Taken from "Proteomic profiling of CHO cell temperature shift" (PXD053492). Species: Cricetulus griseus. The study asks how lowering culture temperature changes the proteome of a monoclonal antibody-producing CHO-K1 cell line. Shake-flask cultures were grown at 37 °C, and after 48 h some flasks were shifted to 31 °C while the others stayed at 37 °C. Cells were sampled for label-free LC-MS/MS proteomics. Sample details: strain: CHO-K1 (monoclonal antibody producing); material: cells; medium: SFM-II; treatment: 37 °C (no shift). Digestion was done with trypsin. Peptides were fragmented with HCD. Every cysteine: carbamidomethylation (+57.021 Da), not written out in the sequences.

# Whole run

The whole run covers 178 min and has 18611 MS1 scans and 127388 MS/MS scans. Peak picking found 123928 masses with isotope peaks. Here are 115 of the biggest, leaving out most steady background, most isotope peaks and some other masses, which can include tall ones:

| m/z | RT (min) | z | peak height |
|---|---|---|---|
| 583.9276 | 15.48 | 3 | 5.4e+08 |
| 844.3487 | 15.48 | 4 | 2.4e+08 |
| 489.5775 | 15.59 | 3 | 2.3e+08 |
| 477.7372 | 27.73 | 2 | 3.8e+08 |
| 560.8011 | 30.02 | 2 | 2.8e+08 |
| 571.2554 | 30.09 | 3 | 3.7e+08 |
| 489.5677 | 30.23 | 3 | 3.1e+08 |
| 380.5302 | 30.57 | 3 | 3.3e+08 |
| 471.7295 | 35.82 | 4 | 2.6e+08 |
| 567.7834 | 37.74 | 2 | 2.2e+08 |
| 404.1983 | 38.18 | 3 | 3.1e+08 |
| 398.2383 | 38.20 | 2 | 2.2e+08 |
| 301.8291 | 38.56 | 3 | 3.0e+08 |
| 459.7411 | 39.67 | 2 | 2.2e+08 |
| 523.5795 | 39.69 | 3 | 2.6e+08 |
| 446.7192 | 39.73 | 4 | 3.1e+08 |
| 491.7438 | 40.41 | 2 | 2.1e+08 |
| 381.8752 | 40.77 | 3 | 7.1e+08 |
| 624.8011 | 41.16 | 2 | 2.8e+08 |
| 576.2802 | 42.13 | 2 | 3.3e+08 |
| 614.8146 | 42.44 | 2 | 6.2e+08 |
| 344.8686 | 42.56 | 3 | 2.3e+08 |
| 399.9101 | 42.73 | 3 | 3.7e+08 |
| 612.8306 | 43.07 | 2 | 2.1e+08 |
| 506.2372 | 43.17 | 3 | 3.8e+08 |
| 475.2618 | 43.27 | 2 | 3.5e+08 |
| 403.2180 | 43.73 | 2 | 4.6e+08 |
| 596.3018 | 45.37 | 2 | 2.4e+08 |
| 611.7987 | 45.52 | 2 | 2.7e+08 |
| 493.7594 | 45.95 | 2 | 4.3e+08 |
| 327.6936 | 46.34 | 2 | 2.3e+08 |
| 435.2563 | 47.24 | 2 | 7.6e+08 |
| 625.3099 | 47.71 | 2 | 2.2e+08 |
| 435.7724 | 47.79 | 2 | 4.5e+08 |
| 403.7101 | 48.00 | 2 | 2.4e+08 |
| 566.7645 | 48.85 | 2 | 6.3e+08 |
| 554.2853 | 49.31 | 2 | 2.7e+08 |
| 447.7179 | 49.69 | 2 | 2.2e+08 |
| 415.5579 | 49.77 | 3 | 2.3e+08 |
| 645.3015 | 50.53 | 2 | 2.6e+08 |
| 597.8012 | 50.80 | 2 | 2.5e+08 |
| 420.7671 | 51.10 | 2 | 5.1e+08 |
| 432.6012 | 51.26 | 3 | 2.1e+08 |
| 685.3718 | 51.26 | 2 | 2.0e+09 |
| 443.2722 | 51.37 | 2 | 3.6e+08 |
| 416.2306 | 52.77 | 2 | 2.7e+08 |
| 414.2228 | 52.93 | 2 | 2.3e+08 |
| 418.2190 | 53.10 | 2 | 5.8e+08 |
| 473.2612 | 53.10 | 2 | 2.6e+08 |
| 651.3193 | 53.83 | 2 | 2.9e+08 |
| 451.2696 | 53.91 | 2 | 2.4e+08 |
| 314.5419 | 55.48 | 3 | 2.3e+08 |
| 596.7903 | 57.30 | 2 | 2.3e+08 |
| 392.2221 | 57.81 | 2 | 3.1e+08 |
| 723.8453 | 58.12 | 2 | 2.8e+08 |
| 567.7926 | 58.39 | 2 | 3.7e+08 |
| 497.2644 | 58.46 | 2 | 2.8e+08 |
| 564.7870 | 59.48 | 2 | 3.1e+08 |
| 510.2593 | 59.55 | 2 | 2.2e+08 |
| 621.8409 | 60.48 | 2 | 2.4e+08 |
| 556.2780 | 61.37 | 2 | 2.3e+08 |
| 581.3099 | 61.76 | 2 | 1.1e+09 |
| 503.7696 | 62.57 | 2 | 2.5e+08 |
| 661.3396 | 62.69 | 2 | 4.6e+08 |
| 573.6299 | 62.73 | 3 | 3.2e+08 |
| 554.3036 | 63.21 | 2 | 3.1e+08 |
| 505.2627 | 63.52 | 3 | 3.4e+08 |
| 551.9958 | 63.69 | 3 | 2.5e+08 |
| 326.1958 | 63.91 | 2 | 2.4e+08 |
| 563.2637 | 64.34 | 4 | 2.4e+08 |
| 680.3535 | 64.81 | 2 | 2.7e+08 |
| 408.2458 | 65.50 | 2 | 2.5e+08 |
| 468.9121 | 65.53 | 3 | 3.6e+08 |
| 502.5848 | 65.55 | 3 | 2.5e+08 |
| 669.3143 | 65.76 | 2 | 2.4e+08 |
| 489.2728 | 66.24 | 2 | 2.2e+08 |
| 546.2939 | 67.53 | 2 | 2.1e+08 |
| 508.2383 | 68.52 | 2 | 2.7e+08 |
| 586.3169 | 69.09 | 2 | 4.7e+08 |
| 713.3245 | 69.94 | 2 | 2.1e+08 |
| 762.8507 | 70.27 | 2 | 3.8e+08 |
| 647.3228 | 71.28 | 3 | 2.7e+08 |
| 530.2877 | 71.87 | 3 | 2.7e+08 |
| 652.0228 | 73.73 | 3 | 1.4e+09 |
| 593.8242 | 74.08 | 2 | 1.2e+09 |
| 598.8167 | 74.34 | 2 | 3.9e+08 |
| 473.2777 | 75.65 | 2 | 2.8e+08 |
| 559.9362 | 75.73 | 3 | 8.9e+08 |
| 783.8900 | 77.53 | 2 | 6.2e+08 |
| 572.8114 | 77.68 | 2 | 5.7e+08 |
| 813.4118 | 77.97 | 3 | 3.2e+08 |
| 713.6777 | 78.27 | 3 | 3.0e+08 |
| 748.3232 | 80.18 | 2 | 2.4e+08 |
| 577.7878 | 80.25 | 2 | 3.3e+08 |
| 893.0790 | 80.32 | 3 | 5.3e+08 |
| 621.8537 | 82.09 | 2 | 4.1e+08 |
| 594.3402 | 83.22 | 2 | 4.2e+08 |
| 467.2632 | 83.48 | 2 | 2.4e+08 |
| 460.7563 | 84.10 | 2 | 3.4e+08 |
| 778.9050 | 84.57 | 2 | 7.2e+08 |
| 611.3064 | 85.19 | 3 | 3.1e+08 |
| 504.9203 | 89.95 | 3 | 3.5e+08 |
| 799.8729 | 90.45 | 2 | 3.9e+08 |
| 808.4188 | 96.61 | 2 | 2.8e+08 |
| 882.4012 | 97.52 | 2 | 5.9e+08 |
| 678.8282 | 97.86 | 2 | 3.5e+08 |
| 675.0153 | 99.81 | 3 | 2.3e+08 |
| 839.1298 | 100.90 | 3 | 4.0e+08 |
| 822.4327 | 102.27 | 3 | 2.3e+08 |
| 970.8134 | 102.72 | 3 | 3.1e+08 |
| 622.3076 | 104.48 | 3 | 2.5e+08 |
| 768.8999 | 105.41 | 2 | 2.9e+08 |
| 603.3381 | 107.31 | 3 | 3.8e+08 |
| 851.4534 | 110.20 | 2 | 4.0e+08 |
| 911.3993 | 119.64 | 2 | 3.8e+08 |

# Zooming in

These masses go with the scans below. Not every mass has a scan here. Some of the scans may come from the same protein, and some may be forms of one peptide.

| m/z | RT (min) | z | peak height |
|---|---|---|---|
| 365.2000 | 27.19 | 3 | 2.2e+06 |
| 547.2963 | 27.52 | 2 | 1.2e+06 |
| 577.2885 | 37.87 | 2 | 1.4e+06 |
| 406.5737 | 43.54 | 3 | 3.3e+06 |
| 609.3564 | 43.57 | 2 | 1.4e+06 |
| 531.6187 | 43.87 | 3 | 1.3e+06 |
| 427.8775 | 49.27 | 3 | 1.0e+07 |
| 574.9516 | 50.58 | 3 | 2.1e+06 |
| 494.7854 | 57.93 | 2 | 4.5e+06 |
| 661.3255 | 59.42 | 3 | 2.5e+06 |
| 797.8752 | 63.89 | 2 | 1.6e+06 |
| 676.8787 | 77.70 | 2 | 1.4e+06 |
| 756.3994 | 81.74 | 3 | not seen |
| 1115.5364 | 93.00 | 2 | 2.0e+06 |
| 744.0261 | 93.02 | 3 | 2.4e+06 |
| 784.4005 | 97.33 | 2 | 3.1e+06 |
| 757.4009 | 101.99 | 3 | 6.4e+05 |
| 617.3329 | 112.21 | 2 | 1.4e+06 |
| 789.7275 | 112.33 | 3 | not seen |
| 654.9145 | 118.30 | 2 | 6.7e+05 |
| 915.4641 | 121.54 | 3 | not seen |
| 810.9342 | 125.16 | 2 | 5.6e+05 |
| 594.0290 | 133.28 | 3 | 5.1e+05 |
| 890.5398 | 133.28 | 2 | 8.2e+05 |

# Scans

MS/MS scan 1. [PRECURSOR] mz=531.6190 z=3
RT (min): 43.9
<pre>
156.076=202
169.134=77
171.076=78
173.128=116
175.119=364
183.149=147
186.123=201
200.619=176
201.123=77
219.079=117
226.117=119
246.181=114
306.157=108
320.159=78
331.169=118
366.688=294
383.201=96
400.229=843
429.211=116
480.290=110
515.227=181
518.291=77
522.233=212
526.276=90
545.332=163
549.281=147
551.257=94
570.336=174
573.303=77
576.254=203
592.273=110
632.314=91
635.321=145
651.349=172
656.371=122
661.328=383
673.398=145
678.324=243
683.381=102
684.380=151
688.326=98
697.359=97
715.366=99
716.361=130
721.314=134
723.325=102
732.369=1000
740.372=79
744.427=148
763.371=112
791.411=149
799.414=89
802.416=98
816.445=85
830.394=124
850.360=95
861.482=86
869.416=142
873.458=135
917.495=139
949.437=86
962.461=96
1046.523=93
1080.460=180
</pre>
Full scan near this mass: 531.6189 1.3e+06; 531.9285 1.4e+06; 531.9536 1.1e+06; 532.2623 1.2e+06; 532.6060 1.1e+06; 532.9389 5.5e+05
Interpretation: KYGVVEGKPLSEMR
Match confidence: 99%
Other candidates: none close
Source protein: Fructose-2,6-bisphosphatase TIGAR (Tigar, G3GUK0)
Peak labels: 175.119 = y1; 306.157 = y2; 320.159 = YGV internal; 366.688 = y6^2+; 522.233 = y4; 573.303 = y10^2+; 635.321 = y5; 651.349 = y12^2+; 716.361 = b7-NH3; 732.369 = y6; 861.482 = b8; 917.495 = y8; 1046.523 = y9
Likely interfering peptide: NKGEYEEAQDAIVK/3 at m/z 531.93, with 246.181 = y2; 429.211 = b4; 545.332 = y5; 592.273 = b5; 721.314 = b6; 744.427 = y7; 850.360 = b7

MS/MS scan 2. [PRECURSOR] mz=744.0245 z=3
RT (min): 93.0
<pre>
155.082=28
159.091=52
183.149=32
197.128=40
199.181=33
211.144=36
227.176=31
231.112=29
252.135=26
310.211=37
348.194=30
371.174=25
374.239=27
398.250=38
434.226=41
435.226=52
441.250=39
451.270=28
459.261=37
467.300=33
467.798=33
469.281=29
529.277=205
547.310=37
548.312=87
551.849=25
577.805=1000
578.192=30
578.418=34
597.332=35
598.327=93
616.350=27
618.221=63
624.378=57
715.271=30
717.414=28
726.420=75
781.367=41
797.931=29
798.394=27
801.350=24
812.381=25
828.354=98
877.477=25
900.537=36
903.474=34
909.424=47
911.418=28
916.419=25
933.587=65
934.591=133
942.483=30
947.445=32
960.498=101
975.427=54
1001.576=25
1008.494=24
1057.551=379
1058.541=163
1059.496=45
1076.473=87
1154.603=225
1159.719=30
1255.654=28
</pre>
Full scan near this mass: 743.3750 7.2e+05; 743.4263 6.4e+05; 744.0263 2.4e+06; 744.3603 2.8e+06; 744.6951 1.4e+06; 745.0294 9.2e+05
Interpretation: AAGEECPLFTPPGGETLEQVK
Match confidence: 99%
Other candidates: none close
Source protein: Fructose-2,6-bisphosphatase TIGAR (Tigar, G3GUK0)
Peak labels: 155.082 = PG internal; 183.149 = PL-CO internal; 211.144 = PL internal; 252.135 = PPG internal; 371.174 = CPL internal; 374.239 = y3; 459.261 = PLFT internal; 529.277 = y10^2+; 577.805 = y11^2+; 618.221 = b6; 715.271 = b7; 717.414 = y6; 797.931 = y15-H2O^2+; 828.354 = b8; 903.474 = y8; 942.483 = y9-H2O; 960.498 = y9; 975.427 = b9; 1057.551 = y10; 1076.473 = b10; 1154.603 = y11; 1255.654 = y12

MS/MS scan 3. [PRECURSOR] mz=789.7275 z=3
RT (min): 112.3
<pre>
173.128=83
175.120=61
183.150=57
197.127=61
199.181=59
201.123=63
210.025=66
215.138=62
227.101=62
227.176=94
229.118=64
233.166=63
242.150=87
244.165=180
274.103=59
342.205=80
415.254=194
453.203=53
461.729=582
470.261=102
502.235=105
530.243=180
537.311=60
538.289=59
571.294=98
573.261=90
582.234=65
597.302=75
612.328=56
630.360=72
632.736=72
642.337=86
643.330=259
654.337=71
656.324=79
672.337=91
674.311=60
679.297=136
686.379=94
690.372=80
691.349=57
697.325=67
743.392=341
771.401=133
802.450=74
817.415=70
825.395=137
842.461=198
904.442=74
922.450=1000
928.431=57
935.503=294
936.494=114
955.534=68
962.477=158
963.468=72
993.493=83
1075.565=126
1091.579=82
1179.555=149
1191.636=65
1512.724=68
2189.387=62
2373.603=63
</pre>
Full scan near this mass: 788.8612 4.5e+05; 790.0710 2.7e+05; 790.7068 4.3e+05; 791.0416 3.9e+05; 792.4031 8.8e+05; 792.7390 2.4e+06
Interpretation: LLQQFTACLLDAAPPEEPEPK
Match confidence: 90%
Other candidates: none close
Source protein: Chromatin assembly factor 1 subunit A (Chaf1a, G3HCF9)
Peak labels: 199.181 = a2; 227.176 = b2; 244.165 = y2; 342.205 = LLD internal; 461.729 = y8^2+; 470.261 = y4; 502.235 = CLLD internal; 630.360 = b5; 679.297 = PPEEPE internal; 802.450 = b7; 825.395 = y7; 904.442 = y8-H2O; 922.450 = y8; 962.477 = b8; 993.493 = y9; 1075.565 = b9; 1179.555 = y11

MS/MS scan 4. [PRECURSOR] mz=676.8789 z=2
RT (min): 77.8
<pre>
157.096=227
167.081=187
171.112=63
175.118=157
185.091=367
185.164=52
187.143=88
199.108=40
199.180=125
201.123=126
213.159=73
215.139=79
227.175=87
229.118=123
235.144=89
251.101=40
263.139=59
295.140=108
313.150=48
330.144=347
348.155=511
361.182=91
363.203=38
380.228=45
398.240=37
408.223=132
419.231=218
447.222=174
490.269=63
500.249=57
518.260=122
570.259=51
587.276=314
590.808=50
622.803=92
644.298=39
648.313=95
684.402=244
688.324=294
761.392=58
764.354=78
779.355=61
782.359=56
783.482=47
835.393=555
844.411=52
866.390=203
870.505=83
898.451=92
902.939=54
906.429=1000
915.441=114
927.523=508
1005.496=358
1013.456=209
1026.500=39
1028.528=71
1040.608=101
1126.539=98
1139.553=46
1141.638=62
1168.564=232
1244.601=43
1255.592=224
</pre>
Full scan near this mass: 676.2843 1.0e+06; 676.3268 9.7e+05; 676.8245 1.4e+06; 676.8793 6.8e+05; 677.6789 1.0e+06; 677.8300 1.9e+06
Interpretation: GGPTLGSVPIVAER
Match confidence: 99%
Other candidates: none close
Source protein: Mitotic spindle organizing protein 2 (Mzt2b, G3IB49)
Peak labels: 175.118 = y1; 295.140 = b4-H2O; 313.150 = b4; 408.223 = b5-H2O; 684.402 = y6; 870.505 = y8; 927.523 = y9; 1040.608 = y10

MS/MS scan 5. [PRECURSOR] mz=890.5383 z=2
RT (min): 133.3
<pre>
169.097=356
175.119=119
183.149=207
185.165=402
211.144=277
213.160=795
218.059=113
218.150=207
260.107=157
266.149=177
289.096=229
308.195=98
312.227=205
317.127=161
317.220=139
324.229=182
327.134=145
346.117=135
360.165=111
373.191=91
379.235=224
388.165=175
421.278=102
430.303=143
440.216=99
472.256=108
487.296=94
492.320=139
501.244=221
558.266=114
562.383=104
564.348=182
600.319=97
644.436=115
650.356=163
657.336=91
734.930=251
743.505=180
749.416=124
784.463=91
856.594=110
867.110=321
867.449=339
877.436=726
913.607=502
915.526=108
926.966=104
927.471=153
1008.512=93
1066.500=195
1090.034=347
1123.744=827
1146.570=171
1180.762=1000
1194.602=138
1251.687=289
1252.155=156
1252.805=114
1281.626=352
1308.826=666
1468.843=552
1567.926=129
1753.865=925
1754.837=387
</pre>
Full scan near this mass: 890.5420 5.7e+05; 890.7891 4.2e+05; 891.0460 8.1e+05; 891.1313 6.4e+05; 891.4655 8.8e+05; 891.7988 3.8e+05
Interpretation: VLVCGAGPIGIVTLLVAK
Match confidence: 99%
Other candidates: none close
Source protein: Sorbitol dehydrogenase (Sord, G3H0S4)
Peak labels: 183.149 = PI-CO internal; 185.165 = a2; 211.144 = PI internal; 213.160 = b2; 218.059 = CG internal; 218.150 = y2; 260.107 = VC internal; 289.096 = CGA internal; 312.227 = b3; 317.127 = VCG internal; 317.220 = y3; 346.117 = CGAG internal; 373.191 = LVC internal; 388.165 = VCGA internal; 430.303 = y4; 472.256 = b4; 562.383 = y11^2+; 600.319 = b6; 644.436 = y6; 657.336 = b7; 734.930 = y15^2+; 743.505 = y7; 784.463 = y16^2+; 856.594 = y8; 913.607 = y9; 1123.744 = y11; 1180.762 = y12; 1308.826 = y14; 1468.843 = y15; 1567.926 = y16
Likely interfering peptide: APPLIYYVPDFISKEEEDYLLR/3 at m/z 890.79, with 169.097 = b2; 175.119 = y1; 266.149 = b3; 379.235 = b4; 492.320 = b5; 564.348 = y4; 1066.500 = y8; 1194.602 = y9; 1281.626 = y10; 1753.865 = y14

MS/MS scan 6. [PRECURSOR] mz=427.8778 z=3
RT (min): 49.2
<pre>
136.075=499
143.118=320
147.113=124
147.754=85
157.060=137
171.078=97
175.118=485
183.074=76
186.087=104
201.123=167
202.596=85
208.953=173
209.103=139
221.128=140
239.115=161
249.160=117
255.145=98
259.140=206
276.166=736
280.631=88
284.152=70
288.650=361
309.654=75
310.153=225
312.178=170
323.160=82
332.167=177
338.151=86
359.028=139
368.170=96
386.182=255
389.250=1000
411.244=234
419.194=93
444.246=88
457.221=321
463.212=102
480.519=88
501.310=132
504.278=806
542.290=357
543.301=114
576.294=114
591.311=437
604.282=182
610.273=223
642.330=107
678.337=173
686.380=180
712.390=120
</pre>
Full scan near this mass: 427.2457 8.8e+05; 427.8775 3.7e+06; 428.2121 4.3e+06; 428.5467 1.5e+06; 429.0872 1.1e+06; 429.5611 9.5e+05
Interpretation: FTHAFSSDLTR
Match confidence: 99%
Other candidates: none close
Source protein: Fructose-2,6-bisphosphatase TIGAR (Tigar, G3GUK0)
Peak labels: 175.118 = y1; 209.103 = HA internal; 221.128 = a2; 239.115 = TH internal; 259.140 = y2-NH3; 276.166 = y2; 310.153 = THA internal; 368.170 = b3-H2O; 386.182 = b3; 389.250 = y3; 457.221 = b4; 504.278 = y4; 576.294 = a5; 591.311 = y5; 604.282 = b5; 678.337 = y6

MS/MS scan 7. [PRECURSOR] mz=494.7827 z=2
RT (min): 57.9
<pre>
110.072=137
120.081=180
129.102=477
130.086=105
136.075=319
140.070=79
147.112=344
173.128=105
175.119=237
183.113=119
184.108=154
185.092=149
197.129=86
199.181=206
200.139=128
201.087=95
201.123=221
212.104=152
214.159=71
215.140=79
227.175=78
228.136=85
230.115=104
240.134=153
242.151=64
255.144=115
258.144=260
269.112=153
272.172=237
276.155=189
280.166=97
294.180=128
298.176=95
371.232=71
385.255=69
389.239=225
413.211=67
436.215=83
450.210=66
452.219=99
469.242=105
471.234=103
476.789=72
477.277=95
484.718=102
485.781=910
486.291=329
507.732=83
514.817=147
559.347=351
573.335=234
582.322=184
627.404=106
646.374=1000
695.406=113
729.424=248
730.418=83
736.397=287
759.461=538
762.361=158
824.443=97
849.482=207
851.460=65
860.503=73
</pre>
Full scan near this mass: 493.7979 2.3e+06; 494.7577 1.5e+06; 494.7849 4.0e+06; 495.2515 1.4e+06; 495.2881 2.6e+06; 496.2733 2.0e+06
Interpretation: QTISGILEK
Match confidence: 90%
Other candidates: none close
Source protein: Fructose-2,6-bisphosphatase TIGAR (Tigar, G3GUK0)
Peak labels: 129.102 = y1-H2O; 130.086 = y1-NH3; 147.112 = y1; 173.128 = IS-CO internal; 183.113 = IS-H2O internal; 197.129 = TI-H2O internal; 199.181 = IL-CO internal; 201.123 = IS internal; 212.104 = b2-H2O; 215.140 = TI internal; 227.175 = IL internal; 230.115 = b2; 258.144 = y2-H2O; 276.155 = y2; 371.232 = y3-H2O; 389.239 = y3; 469.242 = b5-H2O; 485.781 = precursor-H2O^2+; 559.347 = y5; 582.322 = b6-H2O; 646.374 = y6; 695.406 = b7-H2O; 759.461 = y7; 824.443 = b8-H2O; 860.503 = y8
Likely interfering peptide: LNGPQDHNHLLYSTIPR/4 at m/z 494.51, with 175.119 = y1; 228.136 = b2; 272.172 = y2; 385.255 = y3; 573.335 = y5; 736.397 = y6; 849.482 = y7

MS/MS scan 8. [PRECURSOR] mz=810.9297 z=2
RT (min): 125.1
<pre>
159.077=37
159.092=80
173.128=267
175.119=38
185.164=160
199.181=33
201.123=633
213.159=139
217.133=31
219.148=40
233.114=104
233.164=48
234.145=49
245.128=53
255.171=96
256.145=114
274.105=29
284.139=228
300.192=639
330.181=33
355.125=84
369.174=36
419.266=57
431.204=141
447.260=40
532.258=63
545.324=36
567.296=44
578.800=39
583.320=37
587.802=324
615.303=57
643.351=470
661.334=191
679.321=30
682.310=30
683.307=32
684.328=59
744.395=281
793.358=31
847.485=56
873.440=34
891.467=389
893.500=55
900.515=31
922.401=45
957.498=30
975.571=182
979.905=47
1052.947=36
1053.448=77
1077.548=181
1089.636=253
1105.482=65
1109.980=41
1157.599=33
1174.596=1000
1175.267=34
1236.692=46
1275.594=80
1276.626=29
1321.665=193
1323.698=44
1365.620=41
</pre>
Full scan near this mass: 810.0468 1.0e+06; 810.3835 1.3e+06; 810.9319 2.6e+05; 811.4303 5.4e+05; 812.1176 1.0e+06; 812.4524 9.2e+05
Interpretation: SLVFPWFTPGGSGLR
Match confidence: 99%
Other candidates: none close
Source protein: Twinkle mtDNA helicase (I79_023898, G3IJ66)
Peak labels: 159.092 = imm. W; 173.128 = a2; 175.119 = y1; 185.164 = LV-CO internal; 201.123 = b2; 213.159 = LV internal; 217.133 = FP-CO internal; 245.128 = FP internal; 256.145 = PW-CO internal; 284.139 = PW internal; 300.192 = b3; 419.266 = a4; 431.204 = FPW internal; 447.260 = b4; 532.258 = PWFT internal; 578.800 = y11-H2O^2+; 587.802 = y11^2+; 643.351 = y7; 661.334 = y12^2+; 744.395 = y8; 891.467 = y9; 1077.548 = y10; 1174.596 = y11; 1276.626 = b12; 1321.665 = y12

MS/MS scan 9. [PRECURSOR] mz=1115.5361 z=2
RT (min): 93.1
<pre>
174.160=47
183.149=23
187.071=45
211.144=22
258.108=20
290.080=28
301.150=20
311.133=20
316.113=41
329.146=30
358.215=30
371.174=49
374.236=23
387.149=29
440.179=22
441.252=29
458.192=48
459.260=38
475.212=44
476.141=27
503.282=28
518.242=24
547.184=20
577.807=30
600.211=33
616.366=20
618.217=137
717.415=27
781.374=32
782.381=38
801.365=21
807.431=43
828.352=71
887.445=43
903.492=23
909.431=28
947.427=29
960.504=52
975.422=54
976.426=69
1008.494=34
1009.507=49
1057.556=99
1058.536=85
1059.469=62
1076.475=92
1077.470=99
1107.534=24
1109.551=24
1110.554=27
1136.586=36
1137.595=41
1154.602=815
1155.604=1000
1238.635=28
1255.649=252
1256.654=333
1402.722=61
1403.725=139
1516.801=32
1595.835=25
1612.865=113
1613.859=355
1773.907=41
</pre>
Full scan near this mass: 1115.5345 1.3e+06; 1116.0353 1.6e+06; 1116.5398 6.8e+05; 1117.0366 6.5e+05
Same neutral mass as scan 2, in a different charge state and at about the same time. Shared peaks include scan 2's y3, y6, y8, y9, y10, y11, y11^2+ and y12.
Interpretation: AAGEECPLFTPPGGETLEQVK
Match confidence: 99%
Other candidates: none close
Source protein: Fructose-2,6-bisphosphatase TIGAR (Tigar, G3GUK0)
Peak labels: 183.149 = PL-CO internal; 187.071 = GE internal; 211.144 = PL internal; 258.108 = EQ internal; 290.080 = EC internal; 301.150 = a4; 311.133 = b4-H2O; 316.113 = GEE internal; 329.146 = b4; 358.215 = PLF internal; 371.174 = CPL internal; 374.236 = y3; 387.149 = AGEE internal; 440.179 = b5-H2O; 458.192 = b5; 459.260 = PLFT internal; 503.282 = y4; 518.242 = CPLF internal; 577.807 = y11^2+; 600.211 = b6-H2O; 616.366 = y5; 618.217 = b6; 717.415 = y6; 828.352 = b8; 903.492 = y8; 947.427 = a9; 960.504 = y9; 975.422 = b9; 1057.556 = y10; 1076.475 = b10; 1077.470 = b10 13C; 1136.586 = y11-H2O; 1137.595 = y11-NH3; 1154.602 = y11; 1155.604 = y11 13C; 1238.635 = y12-NH3; 1255.649 = y12; 1256.654 = y12 13C; 1402.722 = y13; 1595.835 = y15-NH3; 1612.865 = y15

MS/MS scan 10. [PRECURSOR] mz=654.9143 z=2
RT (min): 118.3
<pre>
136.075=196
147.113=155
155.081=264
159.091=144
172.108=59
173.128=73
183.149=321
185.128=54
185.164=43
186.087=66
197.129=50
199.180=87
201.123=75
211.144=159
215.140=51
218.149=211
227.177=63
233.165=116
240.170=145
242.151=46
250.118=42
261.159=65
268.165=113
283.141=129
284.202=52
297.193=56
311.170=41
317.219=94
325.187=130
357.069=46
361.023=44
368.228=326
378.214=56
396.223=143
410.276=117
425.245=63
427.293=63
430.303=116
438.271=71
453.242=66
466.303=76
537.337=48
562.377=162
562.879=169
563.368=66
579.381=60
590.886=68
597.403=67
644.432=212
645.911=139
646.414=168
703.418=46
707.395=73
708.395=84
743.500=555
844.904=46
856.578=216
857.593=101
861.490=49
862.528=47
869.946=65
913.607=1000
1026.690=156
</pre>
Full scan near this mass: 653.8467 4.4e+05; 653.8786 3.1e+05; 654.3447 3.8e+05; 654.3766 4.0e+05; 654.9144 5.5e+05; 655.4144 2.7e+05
Relative to scan 5, the neutral mass is about 471.25 Da lighter. The peaks in common include that scan's y2, y3, y4, y6, y7, y8, y9 and y11^2+. Moved by the same mass: scan 5's b7 to 186.087 (b3 here).
Interpretation: GAGPIGIVTLLVAK
Match confidence: 99%
Other candidates: none close
Source protein: Sorbitol dehydrogenase (Sord, G3H0S4)
Peak labels: 147.113 = y1; 155.081 = GP internal; 183.149 = PI-CO internal; 186.087 = b3; 197.129 = TL-H2O internal; 199.180 = LL-CO internal; 201.123 = y2-NH3; 211.144 = PI internal; 215.140 = TL internal; 218.149 = y2; 227.177 = LL internal; 268.165 = GPI internal; 283.141 = b4; 317.219 = y3; 325.187 = GPIG internal; 368.228 = a5; 378.214 = b5-H2O; 396.223 = b5; 427.293 = IVTL internal; 430.303 = y4; 453.242 = b6; 562.377 = y11^2+; 562.879 = y11^2+ 13C; 590.886 = y12^2+; 644.432 = y6; 645.911 = precursor-H2O^2+; 646.414 = precursor-H2O^2+ 13C; 743.500 = y7; 856.578 = y8; 913.607 = y9; 1026.690 = y10

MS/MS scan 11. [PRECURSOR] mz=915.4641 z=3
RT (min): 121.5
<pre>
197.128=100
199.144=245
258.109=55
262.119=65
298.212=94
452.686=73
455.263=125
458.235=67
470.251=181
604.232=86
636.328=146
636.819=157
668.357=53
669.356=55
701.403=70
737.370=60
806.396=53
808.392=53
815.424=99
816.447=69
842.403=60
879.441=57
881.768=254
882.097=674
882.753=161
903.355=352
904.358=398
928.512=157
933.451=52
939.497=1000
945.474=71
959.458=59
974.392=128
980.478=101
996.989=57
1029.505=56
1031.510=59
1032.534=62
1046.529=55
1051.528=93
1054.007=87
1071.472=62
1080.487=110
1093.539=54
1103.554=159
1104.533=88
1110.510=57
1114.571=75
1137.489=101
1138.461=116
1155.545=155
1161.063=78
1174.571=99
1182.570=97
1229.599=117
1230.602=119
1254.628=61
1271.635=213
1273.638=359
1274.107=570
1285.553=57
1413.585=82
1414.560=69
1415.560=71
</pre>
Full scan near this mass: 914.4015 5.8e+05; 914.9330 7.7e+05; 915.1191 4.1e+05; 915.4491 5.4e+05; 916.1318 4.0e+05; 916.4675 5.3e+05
Interpretation: ITGADPIFIDADFQSTIPGGPIGGQTR
Match confidence: 60%
Other candidates: something unlisted (40%)
Source protein: SURF1-like protein (LOC100770865, A0A3L7HDJ2), if the peptide is right
Peak labels: 197.128 = b2-H2O; 470.251 = y10^2+; 668.357 = b7; 815.424 = b8; 928.512 = b9; 939.497 = y10; 1114.571 = b11; 1229.599 = b12; 1230.602 = b12 13C

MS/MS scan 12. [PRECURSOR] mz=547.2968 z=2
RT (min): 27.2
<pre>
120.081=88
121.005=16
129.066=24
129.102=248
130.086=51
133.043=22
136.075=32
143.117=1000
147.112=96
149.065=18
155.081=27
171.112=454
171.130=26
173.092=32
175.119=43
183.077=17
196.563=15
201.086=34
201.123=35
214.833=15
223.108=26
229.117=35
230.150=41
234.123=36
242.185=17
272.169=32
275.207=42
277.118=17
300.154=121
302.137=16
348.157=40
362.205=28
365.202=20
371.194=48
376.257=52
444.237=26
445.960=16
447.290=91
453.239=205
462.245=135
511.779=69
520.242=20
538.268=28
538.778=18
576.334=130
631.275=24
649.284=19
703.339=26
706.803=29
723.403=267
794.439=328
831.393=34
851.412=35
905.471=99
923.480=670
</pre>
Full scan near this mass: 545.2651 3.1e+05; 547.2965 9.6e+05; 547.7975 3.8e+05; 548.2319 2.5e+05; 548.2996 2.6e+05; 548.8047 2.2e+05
Interpretation: AVEAFEATKK
Match confidence: 99%
Other candidates: none close
Source protein: Sorbitol dehydrogenase (Sord, G3H0S4)
Peak labels: 120.081 = imm. F; 129.102 = y1-H2O; 130.086 = y1-NH3; 143.117 = a2; 147.112 = y1; 155.081 = AT-H2O internal; 171.112 = b2; 173.092 = AT internal; 183.077 = EA-H2O internal; 201.086 = EA internal; 201.123 = VE-CO internal; 229.117 = VE internal; 230.150 = TK internal; 275.207 = y2; 277.118 = FE internal; 300.154 = b3; 348.157 = EAF internal; 362.205 = y6^2+; 371.194 = b4; 376.257 = y3; 447.290 = y4; 453.239 = y8-H2O^2+; 462.245 = y8^2+; 511.779 = y9^2+; 538.778 = precursor-NH3^2+; 576.334 = y5; 723.403 = y6; 794.439 = y7; 905.471 = y8-H2O; 923.480 = y8

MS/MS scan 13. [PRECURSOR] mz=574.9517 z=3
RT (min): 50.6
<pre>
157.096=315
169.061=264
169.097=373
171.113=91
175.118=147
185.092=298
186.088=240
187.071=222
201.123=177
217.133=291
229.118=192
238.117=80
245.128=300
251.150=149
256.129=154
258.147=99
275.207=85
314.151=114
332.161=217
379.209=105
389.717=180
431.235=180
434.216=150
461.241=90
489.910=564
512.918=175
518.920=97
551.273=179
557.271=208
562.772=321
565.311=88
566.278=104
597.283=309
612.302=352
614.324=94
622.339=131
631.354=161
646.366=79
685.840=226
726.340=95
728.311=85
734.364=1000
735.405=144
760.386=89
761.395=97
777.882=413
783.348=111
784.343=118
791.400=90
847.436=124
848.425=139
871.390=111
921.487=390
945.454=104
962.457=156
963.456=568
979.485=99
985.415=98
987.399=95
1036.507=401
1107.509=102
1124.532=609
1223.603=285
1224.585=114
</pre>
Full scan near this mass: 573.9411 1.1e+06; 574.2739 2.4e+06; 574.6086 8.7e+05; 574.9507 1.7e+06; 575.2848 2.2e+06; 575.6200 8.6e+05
Interpretation: APSPFVGSSDFNNQKK
Match confidence: 99%
Other candidates: none close
Source protein: Twinkle mtDNA helicase (I79_023898, G3IJ66)
Peak labels: 169.097 = b2; 238.117 = b3-H2O; 256.129 = b3; 275.207 = y2; 314.151 = SPF-H2O internal; 332.161 = SPF internal; 389.717 = y6^2+; 489.910 = y13^3+; 518.920 = y14^3+; 551.273 = y15^3+; 562.772 = y10^2+; 612.302 = y11^2+; 614.324 = y5-NH3; 631.354 = y5; 685.840 = y12^2+; 734.364 = y13^2+; 761.395 = y6-NH3; 777.882 = y14^2+; 962.457 = y8-H2O; 963.456 = y8-NH3; 1107.509 = y10-NH3; 1124.532 = y10; 1223.603 = y11

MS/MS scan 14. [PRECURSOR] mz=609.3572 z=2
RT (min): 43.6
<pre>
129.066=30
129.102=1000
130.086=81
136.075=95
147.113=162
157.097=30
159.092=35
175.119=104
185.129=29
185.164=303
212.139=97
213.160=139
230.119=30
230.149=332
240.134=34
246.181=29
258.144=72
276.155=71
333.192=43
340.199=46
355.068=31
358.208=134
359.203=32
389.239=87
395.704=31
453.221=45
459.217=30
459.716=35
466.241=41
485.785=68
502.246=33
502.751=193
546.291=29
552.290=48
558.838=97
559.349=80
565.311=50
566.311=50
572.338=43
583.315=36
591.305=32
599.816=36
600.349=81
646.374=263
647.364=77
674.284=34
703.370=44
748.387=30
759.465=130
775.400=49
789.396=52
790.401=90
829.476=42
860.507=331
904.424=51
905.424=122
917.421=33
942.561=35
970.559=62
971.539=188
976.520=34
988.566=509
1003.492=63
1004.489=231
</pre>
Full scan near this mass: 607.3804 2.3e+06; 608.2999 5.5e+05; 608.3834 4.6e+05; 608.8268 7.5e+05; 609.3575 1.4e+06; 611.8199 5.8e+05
Relative to scan 7, the neutral mass is about 229.15 Da heavier. The peaks in common include scan 7's y1, y2, y3, y5, y6, y7 and y8.
Interpretation: TKQTISGILEK
Match confidence: 99%
Other candidates: none close
Source protein: Fructose-2,6-bisphosphatase TIGAR (Tigar, G3GUK0)
Peak labels: 129.102 = y1-H2O; 130.086 = y1-NH3; 147.113 = y1; 212.139 = b2-H2O; 230.149 = b2; 258.144 = y2-H2O; 276.155 = y2; 340.199 = b3-H2O; 358.208 = b3; 389.239 = y3; 485.785 = y9-H2O^2+; 558.838 = y10^2+; 559.349 = y5; 572.338 = b5; 600.349 = precursor-H2O^2+; 646.374 = y6; 759.465 = y7; 829.476 = b8; 860.507 = y8; 942.561 = b9; 970.559 = y9-H2O; 971.539 = y9-NH3; 988.566 = y9

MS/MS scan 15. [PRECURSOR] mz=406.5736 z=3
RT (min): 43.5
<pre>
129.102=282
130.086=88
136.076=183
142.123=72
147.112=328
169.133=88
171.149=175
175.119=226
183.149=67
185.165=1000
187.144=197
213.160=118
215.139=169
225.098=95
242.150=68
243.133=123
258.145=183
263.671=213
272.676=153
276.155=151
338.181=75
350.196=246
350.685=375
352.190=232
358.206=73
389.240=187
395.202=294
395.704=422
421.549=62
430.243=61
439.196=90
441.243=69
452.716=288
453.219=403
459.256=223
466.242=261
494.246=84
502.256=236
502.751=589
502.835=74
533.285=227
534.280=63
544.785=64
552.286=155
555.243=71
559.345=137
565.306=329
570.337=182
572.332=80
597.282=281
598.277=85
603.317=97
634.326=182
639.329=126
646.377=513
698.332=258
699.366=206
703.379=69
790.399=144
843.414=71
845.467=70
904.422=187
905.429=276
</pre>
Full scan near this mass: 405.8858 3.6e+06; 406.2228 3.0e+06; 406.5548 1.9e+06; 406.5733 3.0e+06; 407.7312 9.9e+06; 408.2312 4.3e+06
The same neutral mass as scan 14, at another charge and at about the same time. The peaks in common include that scan's b3, y1, y2, y3, y5 and y6.
Interpretation: TKQTISGILEK
Match confidence: 99%
Other candidates: none close
Source protein: Fructose-2,6-bisphosphatase TIGAR (Tigar, G3GUK0)
Peak labels: 129.102 = y1-H2O; 130.086 = y1-NH3; 147.112 = y1; 258.145 = y2-H2O; 276.155 = y2; 358.206 = b3; 389.240 = y3; 441.243 = b4-H2O; 459.256 = b4; 559.345 = y5; 646.377 = y6; 699.366 = b7-NH3

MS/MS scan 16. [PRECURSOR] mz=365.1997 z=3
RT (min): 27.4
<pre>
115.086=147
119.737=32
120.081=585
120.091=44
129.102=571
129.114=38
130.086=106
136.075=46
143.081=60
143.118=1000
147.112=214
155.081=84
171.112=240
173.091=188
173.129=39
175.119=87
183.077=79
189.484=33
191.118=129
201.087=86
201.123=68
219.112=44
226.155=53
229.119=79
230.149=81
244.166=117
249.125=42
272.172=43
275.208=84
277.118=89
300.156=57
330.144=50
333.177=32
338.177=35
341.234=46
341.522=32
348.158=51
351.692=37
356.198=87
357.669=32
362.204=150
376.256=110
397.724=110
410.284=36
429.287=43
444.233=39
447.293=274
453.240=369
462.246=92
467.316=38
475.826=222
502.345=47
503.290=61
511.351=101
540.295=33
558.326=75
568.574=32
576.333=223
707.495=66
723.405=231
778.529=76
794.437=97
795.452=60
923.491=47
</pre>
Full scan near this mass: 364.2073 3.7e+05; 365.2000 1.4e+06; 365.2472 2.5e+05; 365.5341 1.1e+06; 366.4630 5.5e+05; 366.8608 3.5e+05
Same neutral mass as scan 12, in a different charge state and at about the same time. Recurring here: that scan's y3, y4, y5, y6, y6^2+, y7, y8 and y8^2+.
Interpretation: AVEAFEATKK
Match confidence: 99%
Other candidates: none close
Source protein: Sorbitol dehydrogenase (Sord, G3H0S4)
Peak labels: 120.081 = imm. F; 129.102 = y1-H2O; 130.086 = y1-NH3; 143.118 = a2; 147.112 = y1; 155.081 = AT-H2O internal; 171.112 = b2; 173.091 = AT internal; 183.077 = EA-H2O internal; 191.118 = AF-CO internal; 201.087 = EA internal; 201.123 = VE-CO internal; 219.112 = AF internal; 229.119 = VE internal; 230.149 = TK internal; 249.125 = FE-CO internal; 275.208 = y2; 277.118 = FE internal; 300.156 = b3; 330.144 = EAF-H2O internal; 341.522 = y9^3+; 348.158 = EAF internal; 362.204 = y6^2+; 376.256 = y3; 397.724 = y7^2+; 429.287 = y4-H2O; 447.293 = y4; 453.240 = y8-H2O^2+; 462.246 = y8^2+; 558.326 = y5-H2O; 576.333 = y5; 723.405 = y6; 794.437 = y7; 923.491 = y8

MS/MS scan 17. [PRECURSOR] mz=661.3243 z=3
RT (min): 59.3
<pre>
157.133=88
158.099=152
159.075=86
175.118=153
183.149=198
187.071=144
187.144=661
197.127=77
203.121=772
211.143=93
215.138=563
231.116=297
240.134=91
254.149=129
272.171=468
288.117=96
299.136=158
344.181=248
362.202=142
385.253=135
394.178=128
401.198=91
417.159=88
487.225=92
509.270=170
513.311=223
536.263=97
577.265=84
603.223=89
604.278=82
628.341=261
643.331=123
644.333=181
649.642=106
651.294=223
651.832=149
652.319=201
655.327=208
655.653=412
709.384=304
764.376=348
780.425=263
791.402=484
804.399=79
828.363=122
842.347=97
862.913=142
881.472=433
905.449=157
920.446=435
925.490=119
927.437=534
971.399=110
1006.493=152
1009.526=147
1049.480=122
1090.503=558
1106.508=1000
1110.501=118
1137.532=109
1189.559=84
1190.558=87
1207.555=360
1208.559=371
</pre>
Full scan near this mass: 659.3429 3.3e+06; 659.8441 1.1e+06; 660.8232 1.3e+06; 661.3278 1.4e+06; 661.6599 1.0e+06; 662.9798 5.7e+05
Interpretation: KEDDDKELQTASIFGSAK
Match confidence: 99%
Other candidates: none close
Source protein: Twinkle mtDNA helicase (I79_023898, G3IJ66)
Peak labels: 240.134 = b2-H2O; 362.202 = y4; 487.225 = b8^2+; 509.270 = y5; 603.223 = b5; 655.327 = precursor-H2O^3+; 655.653 = precursor-NH3^3+; 709.384 = y7; 780.425 = y8; 842.347 = b7-H2O; 862.913 = y16^2+; 881.472 = y9; 927.437 = y17^2+; 1009.526 = y10
Likely interfering peptide: ITGEEYDQLPR/2 at m/z 660.82, with 175.118 = y1; 215.138 = b2; 272.171 = y2; 385.253 = y3; 401.198 = b4; 513.311 = y4; 628.341 = y5; 791.402 = y6; 920.446 = y7; 1049.480 = b9; 1106.508 = y9; 1207.555 = y10

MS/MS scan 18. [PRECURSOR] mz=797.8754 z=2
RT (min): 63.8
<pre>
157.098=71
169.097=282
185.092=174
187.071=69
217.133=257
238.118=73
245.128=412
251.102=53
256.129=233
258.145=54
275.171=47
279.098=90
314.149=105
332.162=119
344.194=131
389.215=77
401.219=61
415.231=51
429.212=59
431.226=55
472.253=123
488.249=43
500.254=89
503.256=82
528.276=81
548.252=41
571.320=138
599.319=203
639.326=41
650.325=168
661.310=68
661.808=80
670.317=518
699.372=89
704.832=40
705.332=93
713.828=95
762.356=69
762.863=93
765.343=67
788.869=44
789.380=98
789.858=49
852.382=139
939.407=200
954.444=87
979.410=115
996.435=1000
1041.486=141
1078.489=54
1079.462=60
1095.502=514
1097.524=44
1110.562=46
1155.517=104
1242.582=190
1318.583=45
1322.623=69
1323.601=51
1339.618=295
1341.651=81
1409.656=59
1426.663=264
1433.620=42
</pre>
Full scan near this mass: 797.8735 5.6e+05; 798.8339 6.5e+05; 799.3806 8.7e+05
Against scan 13, the neutral mass is about 128.10 Da lighter. Shared peaks include scan 13's b2 and b3. Moved by the same mass, divided by the ion's charge: that scan's y5 to 503.256 (y4 here), y10 to 996.435 (y9 here), y11 to 1095.502 (y10 here), y11^2+ to 548.252 (y10^2+ here), y13^2+ to 670.317 (y12^2+ here).
Interpretation: APSPFVGSSDFNNQK
Match confidence: 99%
Other candidates: none close
Source protein: Twinkle mtDNA helicase (I79_023898, G3IJ66)
Peak labels: 157.098 = VG internal; 169.097 = b2; 185.092 = PS internal; 217.133 = PF-CO internal; 238.118 = b3-H2O; 245.128 = PF internal; 256.129 = b3; 258.145 = y2-NH3; 275.171 = y2; 314.149 = SPF-H2O internal; 332.162 = SPF internal; 344.194 = PFV internal; 389.215 = y3; 401.219 = PFVG internal; 429.212 = PSPF internal; 431.226 = SPFV internal; 472.253 = a5; 488.249 = PFVGS internal; 500.254 = b5; 503.256 = y4; 528.276 = PSPFV internal; 548.252 = y10^2+; 571.320 = a6; 599.319 = b6; 650.325 = y5; 661.310 = y12-H2O^2+; 661.808 = y12-NH3^2+; 670.317 = y12^2+; 704.832 = y13-H2O^2+; 705.332 = y13-NH3^2+; 713.828 = y13^2+; 762.356 = y14^2+; 762.863 = y14^2+ 13C; 765.343 = y6; 788.869 = precursor-H2O^2+; 852.382 = y7; 939.407 = y8; 979.410 = y9-NH3; 996.435 = y9; 1078.489 = y10-NH3; 1095.502 = y10; 1242.582 = y11; 1322.623 = y12-NH3; 1339.618 = y12; 1409.656 = y13-NH3; 1426.663 = y13

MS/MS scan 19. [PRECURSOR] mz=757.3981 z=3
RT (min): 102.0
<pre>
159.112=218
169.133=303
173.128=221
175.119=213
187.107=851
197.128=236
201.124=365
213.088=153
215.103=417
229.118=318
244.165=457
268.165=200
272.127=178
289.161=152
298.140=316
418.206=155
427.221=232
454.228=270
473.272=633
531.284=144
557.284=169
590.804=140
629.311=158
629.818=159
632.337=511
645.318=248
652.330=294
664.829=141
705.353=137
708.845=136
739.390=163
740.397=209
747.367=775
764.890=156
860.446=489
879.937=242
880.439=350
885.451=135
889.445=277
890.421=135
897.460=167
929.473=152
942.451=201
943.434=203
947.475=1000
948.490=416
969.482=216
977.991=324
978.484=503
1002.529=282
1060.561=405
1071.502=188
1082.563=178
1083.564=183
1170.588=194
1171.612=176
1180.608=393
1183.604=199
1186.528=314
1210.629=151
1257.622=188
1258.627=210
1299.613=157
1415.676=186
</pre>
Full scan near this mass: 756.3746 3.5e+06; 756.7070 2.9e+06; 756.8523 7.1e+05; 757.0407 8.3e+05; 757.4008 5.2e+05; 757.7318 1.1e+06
Interpretation: VSVEDKVPDLQLSLDTLENR
Match confidence: 99%
Other candidates: none close
Source protein: Chromatin assembly factor 1 subunit A (Chaf1a, G3HCF9)
Peak labels: 159.112 = a2; 175.119 = y1; 187.107 = b2; 268.165 = b3-H2O; 289.161 = y2; 418.206 = y3; 454.228 = PDLQ internal; 531.284 = y4; 632.337 = y5; 739.390 = b7-H2O; 740.397 = b7-NH3; 747.367 = y6; 860.446 = y7; 929.473 = y8-H2O; 947.475 = y8; 969.482 = b9; 1060.561 = y9; 1082.563 = b10; 1083.564 = b10 13C; 1170.588 = y10-H2O; 1171.612 = y10-NH3; 1210.629 = b11

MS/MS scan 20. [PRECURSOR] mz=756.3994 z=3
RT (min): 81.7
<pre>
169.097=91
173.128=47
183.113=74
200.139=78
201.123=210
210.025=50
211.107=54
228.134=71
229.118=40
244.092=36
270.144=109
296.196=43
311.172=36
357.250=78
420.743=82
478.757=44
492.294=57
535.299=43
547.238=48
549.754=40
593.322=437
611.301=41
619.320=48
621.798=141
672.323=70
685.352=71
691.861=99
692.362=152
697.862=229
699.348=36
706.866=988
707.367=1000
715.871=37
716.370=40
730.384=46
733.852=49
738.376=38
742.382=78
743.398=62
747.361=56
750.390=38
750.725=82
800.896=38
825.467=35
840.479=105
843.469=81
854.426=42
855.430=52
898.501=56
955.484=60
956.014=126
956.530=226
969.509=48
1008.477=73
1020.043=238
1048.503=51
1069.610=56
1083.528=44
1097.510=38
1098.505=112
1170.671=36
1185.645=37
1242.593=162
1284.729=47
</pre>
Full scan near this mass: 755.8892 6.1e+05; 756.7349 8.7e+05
Interpretation: EVGADFTLHISKEPPLEVASK
Match confidence: 90%
Other candidates: none close
Source protein: Sorbitol dehydrogenase (Sord, G3H0S4)
Peak labels: 201.123 = a2; 211.107 = b2-H2O; 229.118 = b2; 420.743 = y8^2+; 750.390 = precursor-H2O^3+; 750.725 = precursor-NH3^3+; 840.479 = y8; 898.501 = y16^2+; 956.014 = y17^2+; 969.509 = y9; 1020.043 = y19^2+; 1083.528 = b10

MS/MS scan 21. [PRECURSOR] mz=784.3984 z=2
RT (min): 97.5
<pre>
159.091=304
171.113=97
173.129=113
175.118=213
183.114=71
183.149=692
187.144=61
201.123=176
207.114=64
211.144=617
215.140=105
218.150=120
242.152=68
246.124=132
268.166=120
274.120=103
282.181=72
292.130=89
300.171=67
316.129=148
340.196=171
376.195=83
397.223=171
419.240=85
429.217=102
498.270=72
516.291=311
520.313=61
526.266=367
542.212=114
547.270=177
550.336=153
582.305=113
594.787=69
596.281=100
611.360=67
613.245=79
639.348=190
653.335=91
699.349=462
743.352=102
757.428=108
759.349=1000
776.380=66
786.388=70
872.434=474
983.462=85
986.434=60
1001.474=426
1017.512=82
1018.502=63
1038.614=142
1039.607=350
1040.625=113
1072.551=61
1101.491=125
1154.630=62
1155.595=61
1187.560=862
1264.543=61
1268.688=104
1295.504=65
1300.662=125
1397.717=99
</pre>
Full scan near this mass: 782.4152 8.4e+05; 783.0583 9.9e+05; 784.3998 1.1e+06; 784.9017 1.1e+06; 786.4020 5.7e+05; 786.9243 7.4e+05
Interpretation: AVPLWELPDAEEAK
Match confidence: 99%
Other candidates: none close
Source protein: Twinkle mtDNA helicase (I79_023898, G3IJ66)
Peak labels: 159.091 = imm. W; 171.113 = b2; 183.149 = PL-CO internal; 201.123 = y2-NH3; 211.144 = PL internal; 218.150 = y2; 268.166 = b3; 300.171 = LW internal; 316.129 = WE internal; 397.223 = PLW internal; 526.266 = PLWE internal; 542.212 = PDAEE internal; 547.270 = y5; 613.245 = PDAEEA internal; 639.348 = PLWEL internal; 699.349 = y12^2+; 759.349 = y7; 872.434 = y8; 983.462 = y9-H2O; 1001.474 = y9; 1187.560 = y10; 1300.662 = y11

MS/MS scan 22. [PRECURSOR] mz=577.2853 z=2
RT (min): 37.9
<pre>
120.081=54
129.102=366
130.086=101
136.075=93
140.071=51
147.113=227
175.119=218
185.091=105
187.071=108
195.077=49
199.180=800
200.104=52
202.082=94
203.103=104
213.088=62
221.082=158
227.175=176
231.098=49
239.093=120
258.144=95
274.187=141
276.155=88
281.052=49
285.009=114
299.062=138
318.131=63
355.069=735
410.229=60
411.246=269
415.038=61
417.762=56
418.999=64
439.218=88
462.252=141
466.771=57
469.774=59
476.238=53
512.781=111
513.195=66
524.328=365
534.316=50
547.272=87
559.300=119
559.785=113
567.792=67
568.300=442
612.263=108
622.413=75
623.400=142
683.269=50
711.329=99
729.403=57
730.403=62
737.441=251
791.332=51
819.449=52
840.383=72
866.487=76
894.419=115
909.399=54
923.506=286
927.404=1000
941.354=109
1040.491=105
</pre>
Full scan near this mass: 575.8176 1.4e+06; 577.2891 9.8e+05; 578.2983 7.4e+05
Interpretation: LISENSAYEK
Match confidence: 90%
Other candidates: none close
Source protein: Chromatin assembly factor 1 subunit A (Chaf1a, G3HCF9)
Peak labels: 129.102 = y1-H2O; 130.086 = y1-NH3; 136.075 = imm. Y; 147.113 = y1; 199.180 = a2; 227.175 = b2; 258.144 = y2-H2O; 276.155 = y2; 439.218 = y3; 711.329 = y6; 909.399 = y8-H2O; 927.404 = y8; 1040.491 = y9

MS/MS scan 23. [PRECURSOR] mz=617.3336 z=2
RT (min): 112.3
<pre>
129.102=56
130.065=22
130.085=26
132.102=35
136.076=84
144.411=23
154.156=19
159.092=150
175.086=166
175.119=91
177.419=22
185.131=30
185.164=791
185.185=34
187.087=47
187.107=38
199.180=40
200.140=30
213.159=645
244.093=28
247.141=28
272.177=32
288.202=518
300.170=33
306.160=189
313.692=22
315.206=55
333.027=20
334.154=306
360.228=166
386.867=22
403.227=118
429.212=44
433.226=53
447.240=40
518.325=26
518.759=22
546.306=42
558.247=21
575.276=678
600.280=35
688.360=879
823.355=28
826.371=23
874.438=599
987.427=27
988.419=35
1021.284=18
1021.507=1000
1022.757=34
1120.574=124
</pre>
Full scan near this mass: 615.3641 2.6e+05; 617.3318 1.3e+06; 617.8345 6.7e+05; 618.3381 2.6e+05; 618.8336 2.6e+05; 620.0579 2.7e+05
Interpretation: IVFWLGDDLR
Match confidence: 99%
Other candidates: none close
Source protein: Twinkle mtDNA helicase (I79_023898, G3IJ66)
Peak labels: 159.092 = imm. W; 175.119 = y1; 185.164 = a2; 213.159 = b2; 247.141 = VF internal; 288.202 = y2; 300.170 = WL internal; 306.160 = FW-CO internal; 334.154 = FW internal; 360.228 = b3; 403.227 = y3; 429.212 = y7-NH3^2+; 447.240 = FWL internal; 546.306 = b4; 558.247 = y5-NH3; 575.276 = y5; 688.360 = y6; 874.438 = y7; 1021.507 = y8; 1120.574 = y9

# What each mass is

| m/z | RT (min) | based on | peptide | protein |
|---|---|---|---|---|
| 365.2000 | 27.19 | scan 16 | AVEAFEATKK | Sord |
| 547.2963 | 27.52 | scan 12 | AVEAFEATKK | Sord |
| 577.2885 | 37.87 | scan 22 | LISENSAYEK | Chaf1a |
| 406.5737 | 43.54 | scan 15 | TKQTISGILEK | Tigar |
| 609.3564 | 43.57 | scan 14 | TKQTISGILEK | Tigar |
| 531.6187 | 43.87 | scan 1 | KYGVVEGKPLSEMR | Tigar |
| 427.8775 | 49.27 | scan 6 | FTHAFSSDLTR | Tigar |
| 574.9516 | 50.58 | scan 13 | APSPFVGSSDFNNQKK | Twinkle mtDNA helicase (G3IJ66) |
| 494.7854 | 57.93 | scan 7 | QTISGILEK | Tigar |
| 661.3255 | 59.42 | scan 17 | KEDDDKELQTASIFGSAK | Twinkle mtDNA helicase (G3IJ66) |
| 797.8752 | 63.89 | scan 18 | APSPFVGSSDFNNQK | Twinkle mtDNA helicase (G3IJ66) |
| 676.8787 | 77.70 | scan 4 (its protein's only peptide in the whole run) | GGPTLGSVPIVAER | Mzt2b (rests on one peptide) |
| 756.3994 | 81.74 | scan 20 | EVGADFTLHISKEPPLEVASK | Sord |
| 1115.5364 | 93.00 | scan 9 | AAGEECPLFTPPGGETLEQVK | Tigar |
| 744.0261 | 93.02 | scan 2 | AAGEECPLFTPPGGETLEQVK | Tigar |
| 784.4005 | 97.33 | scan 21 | AVPLWELPDAEEAK | Twinkle mtDNA helicase (G3IJ66) |
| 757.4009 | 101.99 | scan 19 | VSVEDKVPDLQLSLDTLENR | Chaf1a |
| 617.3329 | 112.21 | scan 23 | IVFWLGDDLR | Twinkle mtDNA helicase (G3IJ66) |
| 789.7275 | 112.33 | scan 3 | LLQQFTACLLDAAPPEEPEPK | Chaf1a |
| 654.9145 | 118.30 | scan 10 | GAGPIGIVTLLVAK | Sord |
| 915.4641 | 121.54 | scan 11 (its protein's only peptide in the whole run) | ITGADPIFIDADFQSTIPGGPIGGQTR (uncertain) | SURF1-like protein (A0A3L7HDJ2), if the peptide is right (rests on one peptide) |
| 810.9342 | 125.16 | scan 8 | SLVFPWFTPGGSGLR | Twinkle mtDNA helicase (G3IJ66) |
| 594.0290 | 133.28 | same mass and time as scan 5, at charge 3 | VLVCGAGPIGIVTLLVAK | Sord |
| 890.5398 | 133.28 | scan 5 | VLVCGAGPIGIVTLLVAK | Sord |

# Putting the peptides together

- Scans 1, 2, 6, 7, 9, 14 and 15: 5 peptides of Fructose-2,6-bisphosphatase TIGAR (Tigar, G3GUK0). These scans cover residues 51-72, 91-104 and 109-129 of its 266 residues.
- Scans 3, 19 and 22: 3 peptides of Chromatin assembly factor 1 subunit A (Chaf1a, G3HCF9). These scans cover residues 53-72, 666-686 and 757-766 of its 887 residues.
- Scans 5, 10, 12, 16 and 20: 4 peptides of Sorbitol dehydrogenase (Sord, G3H0S4). These scans cover residues 176-193, 215-235 and 331-340 of its 357 residues.
- Scans 8, 13, 17, 18, 21 and 23: 6 peptides of Twinkle mtDNA helicase (I79_023898, G3IJ66). These scans cover residues 80-95, 162-175, 204-218, 305-314 and 562-579 of its 690 residues.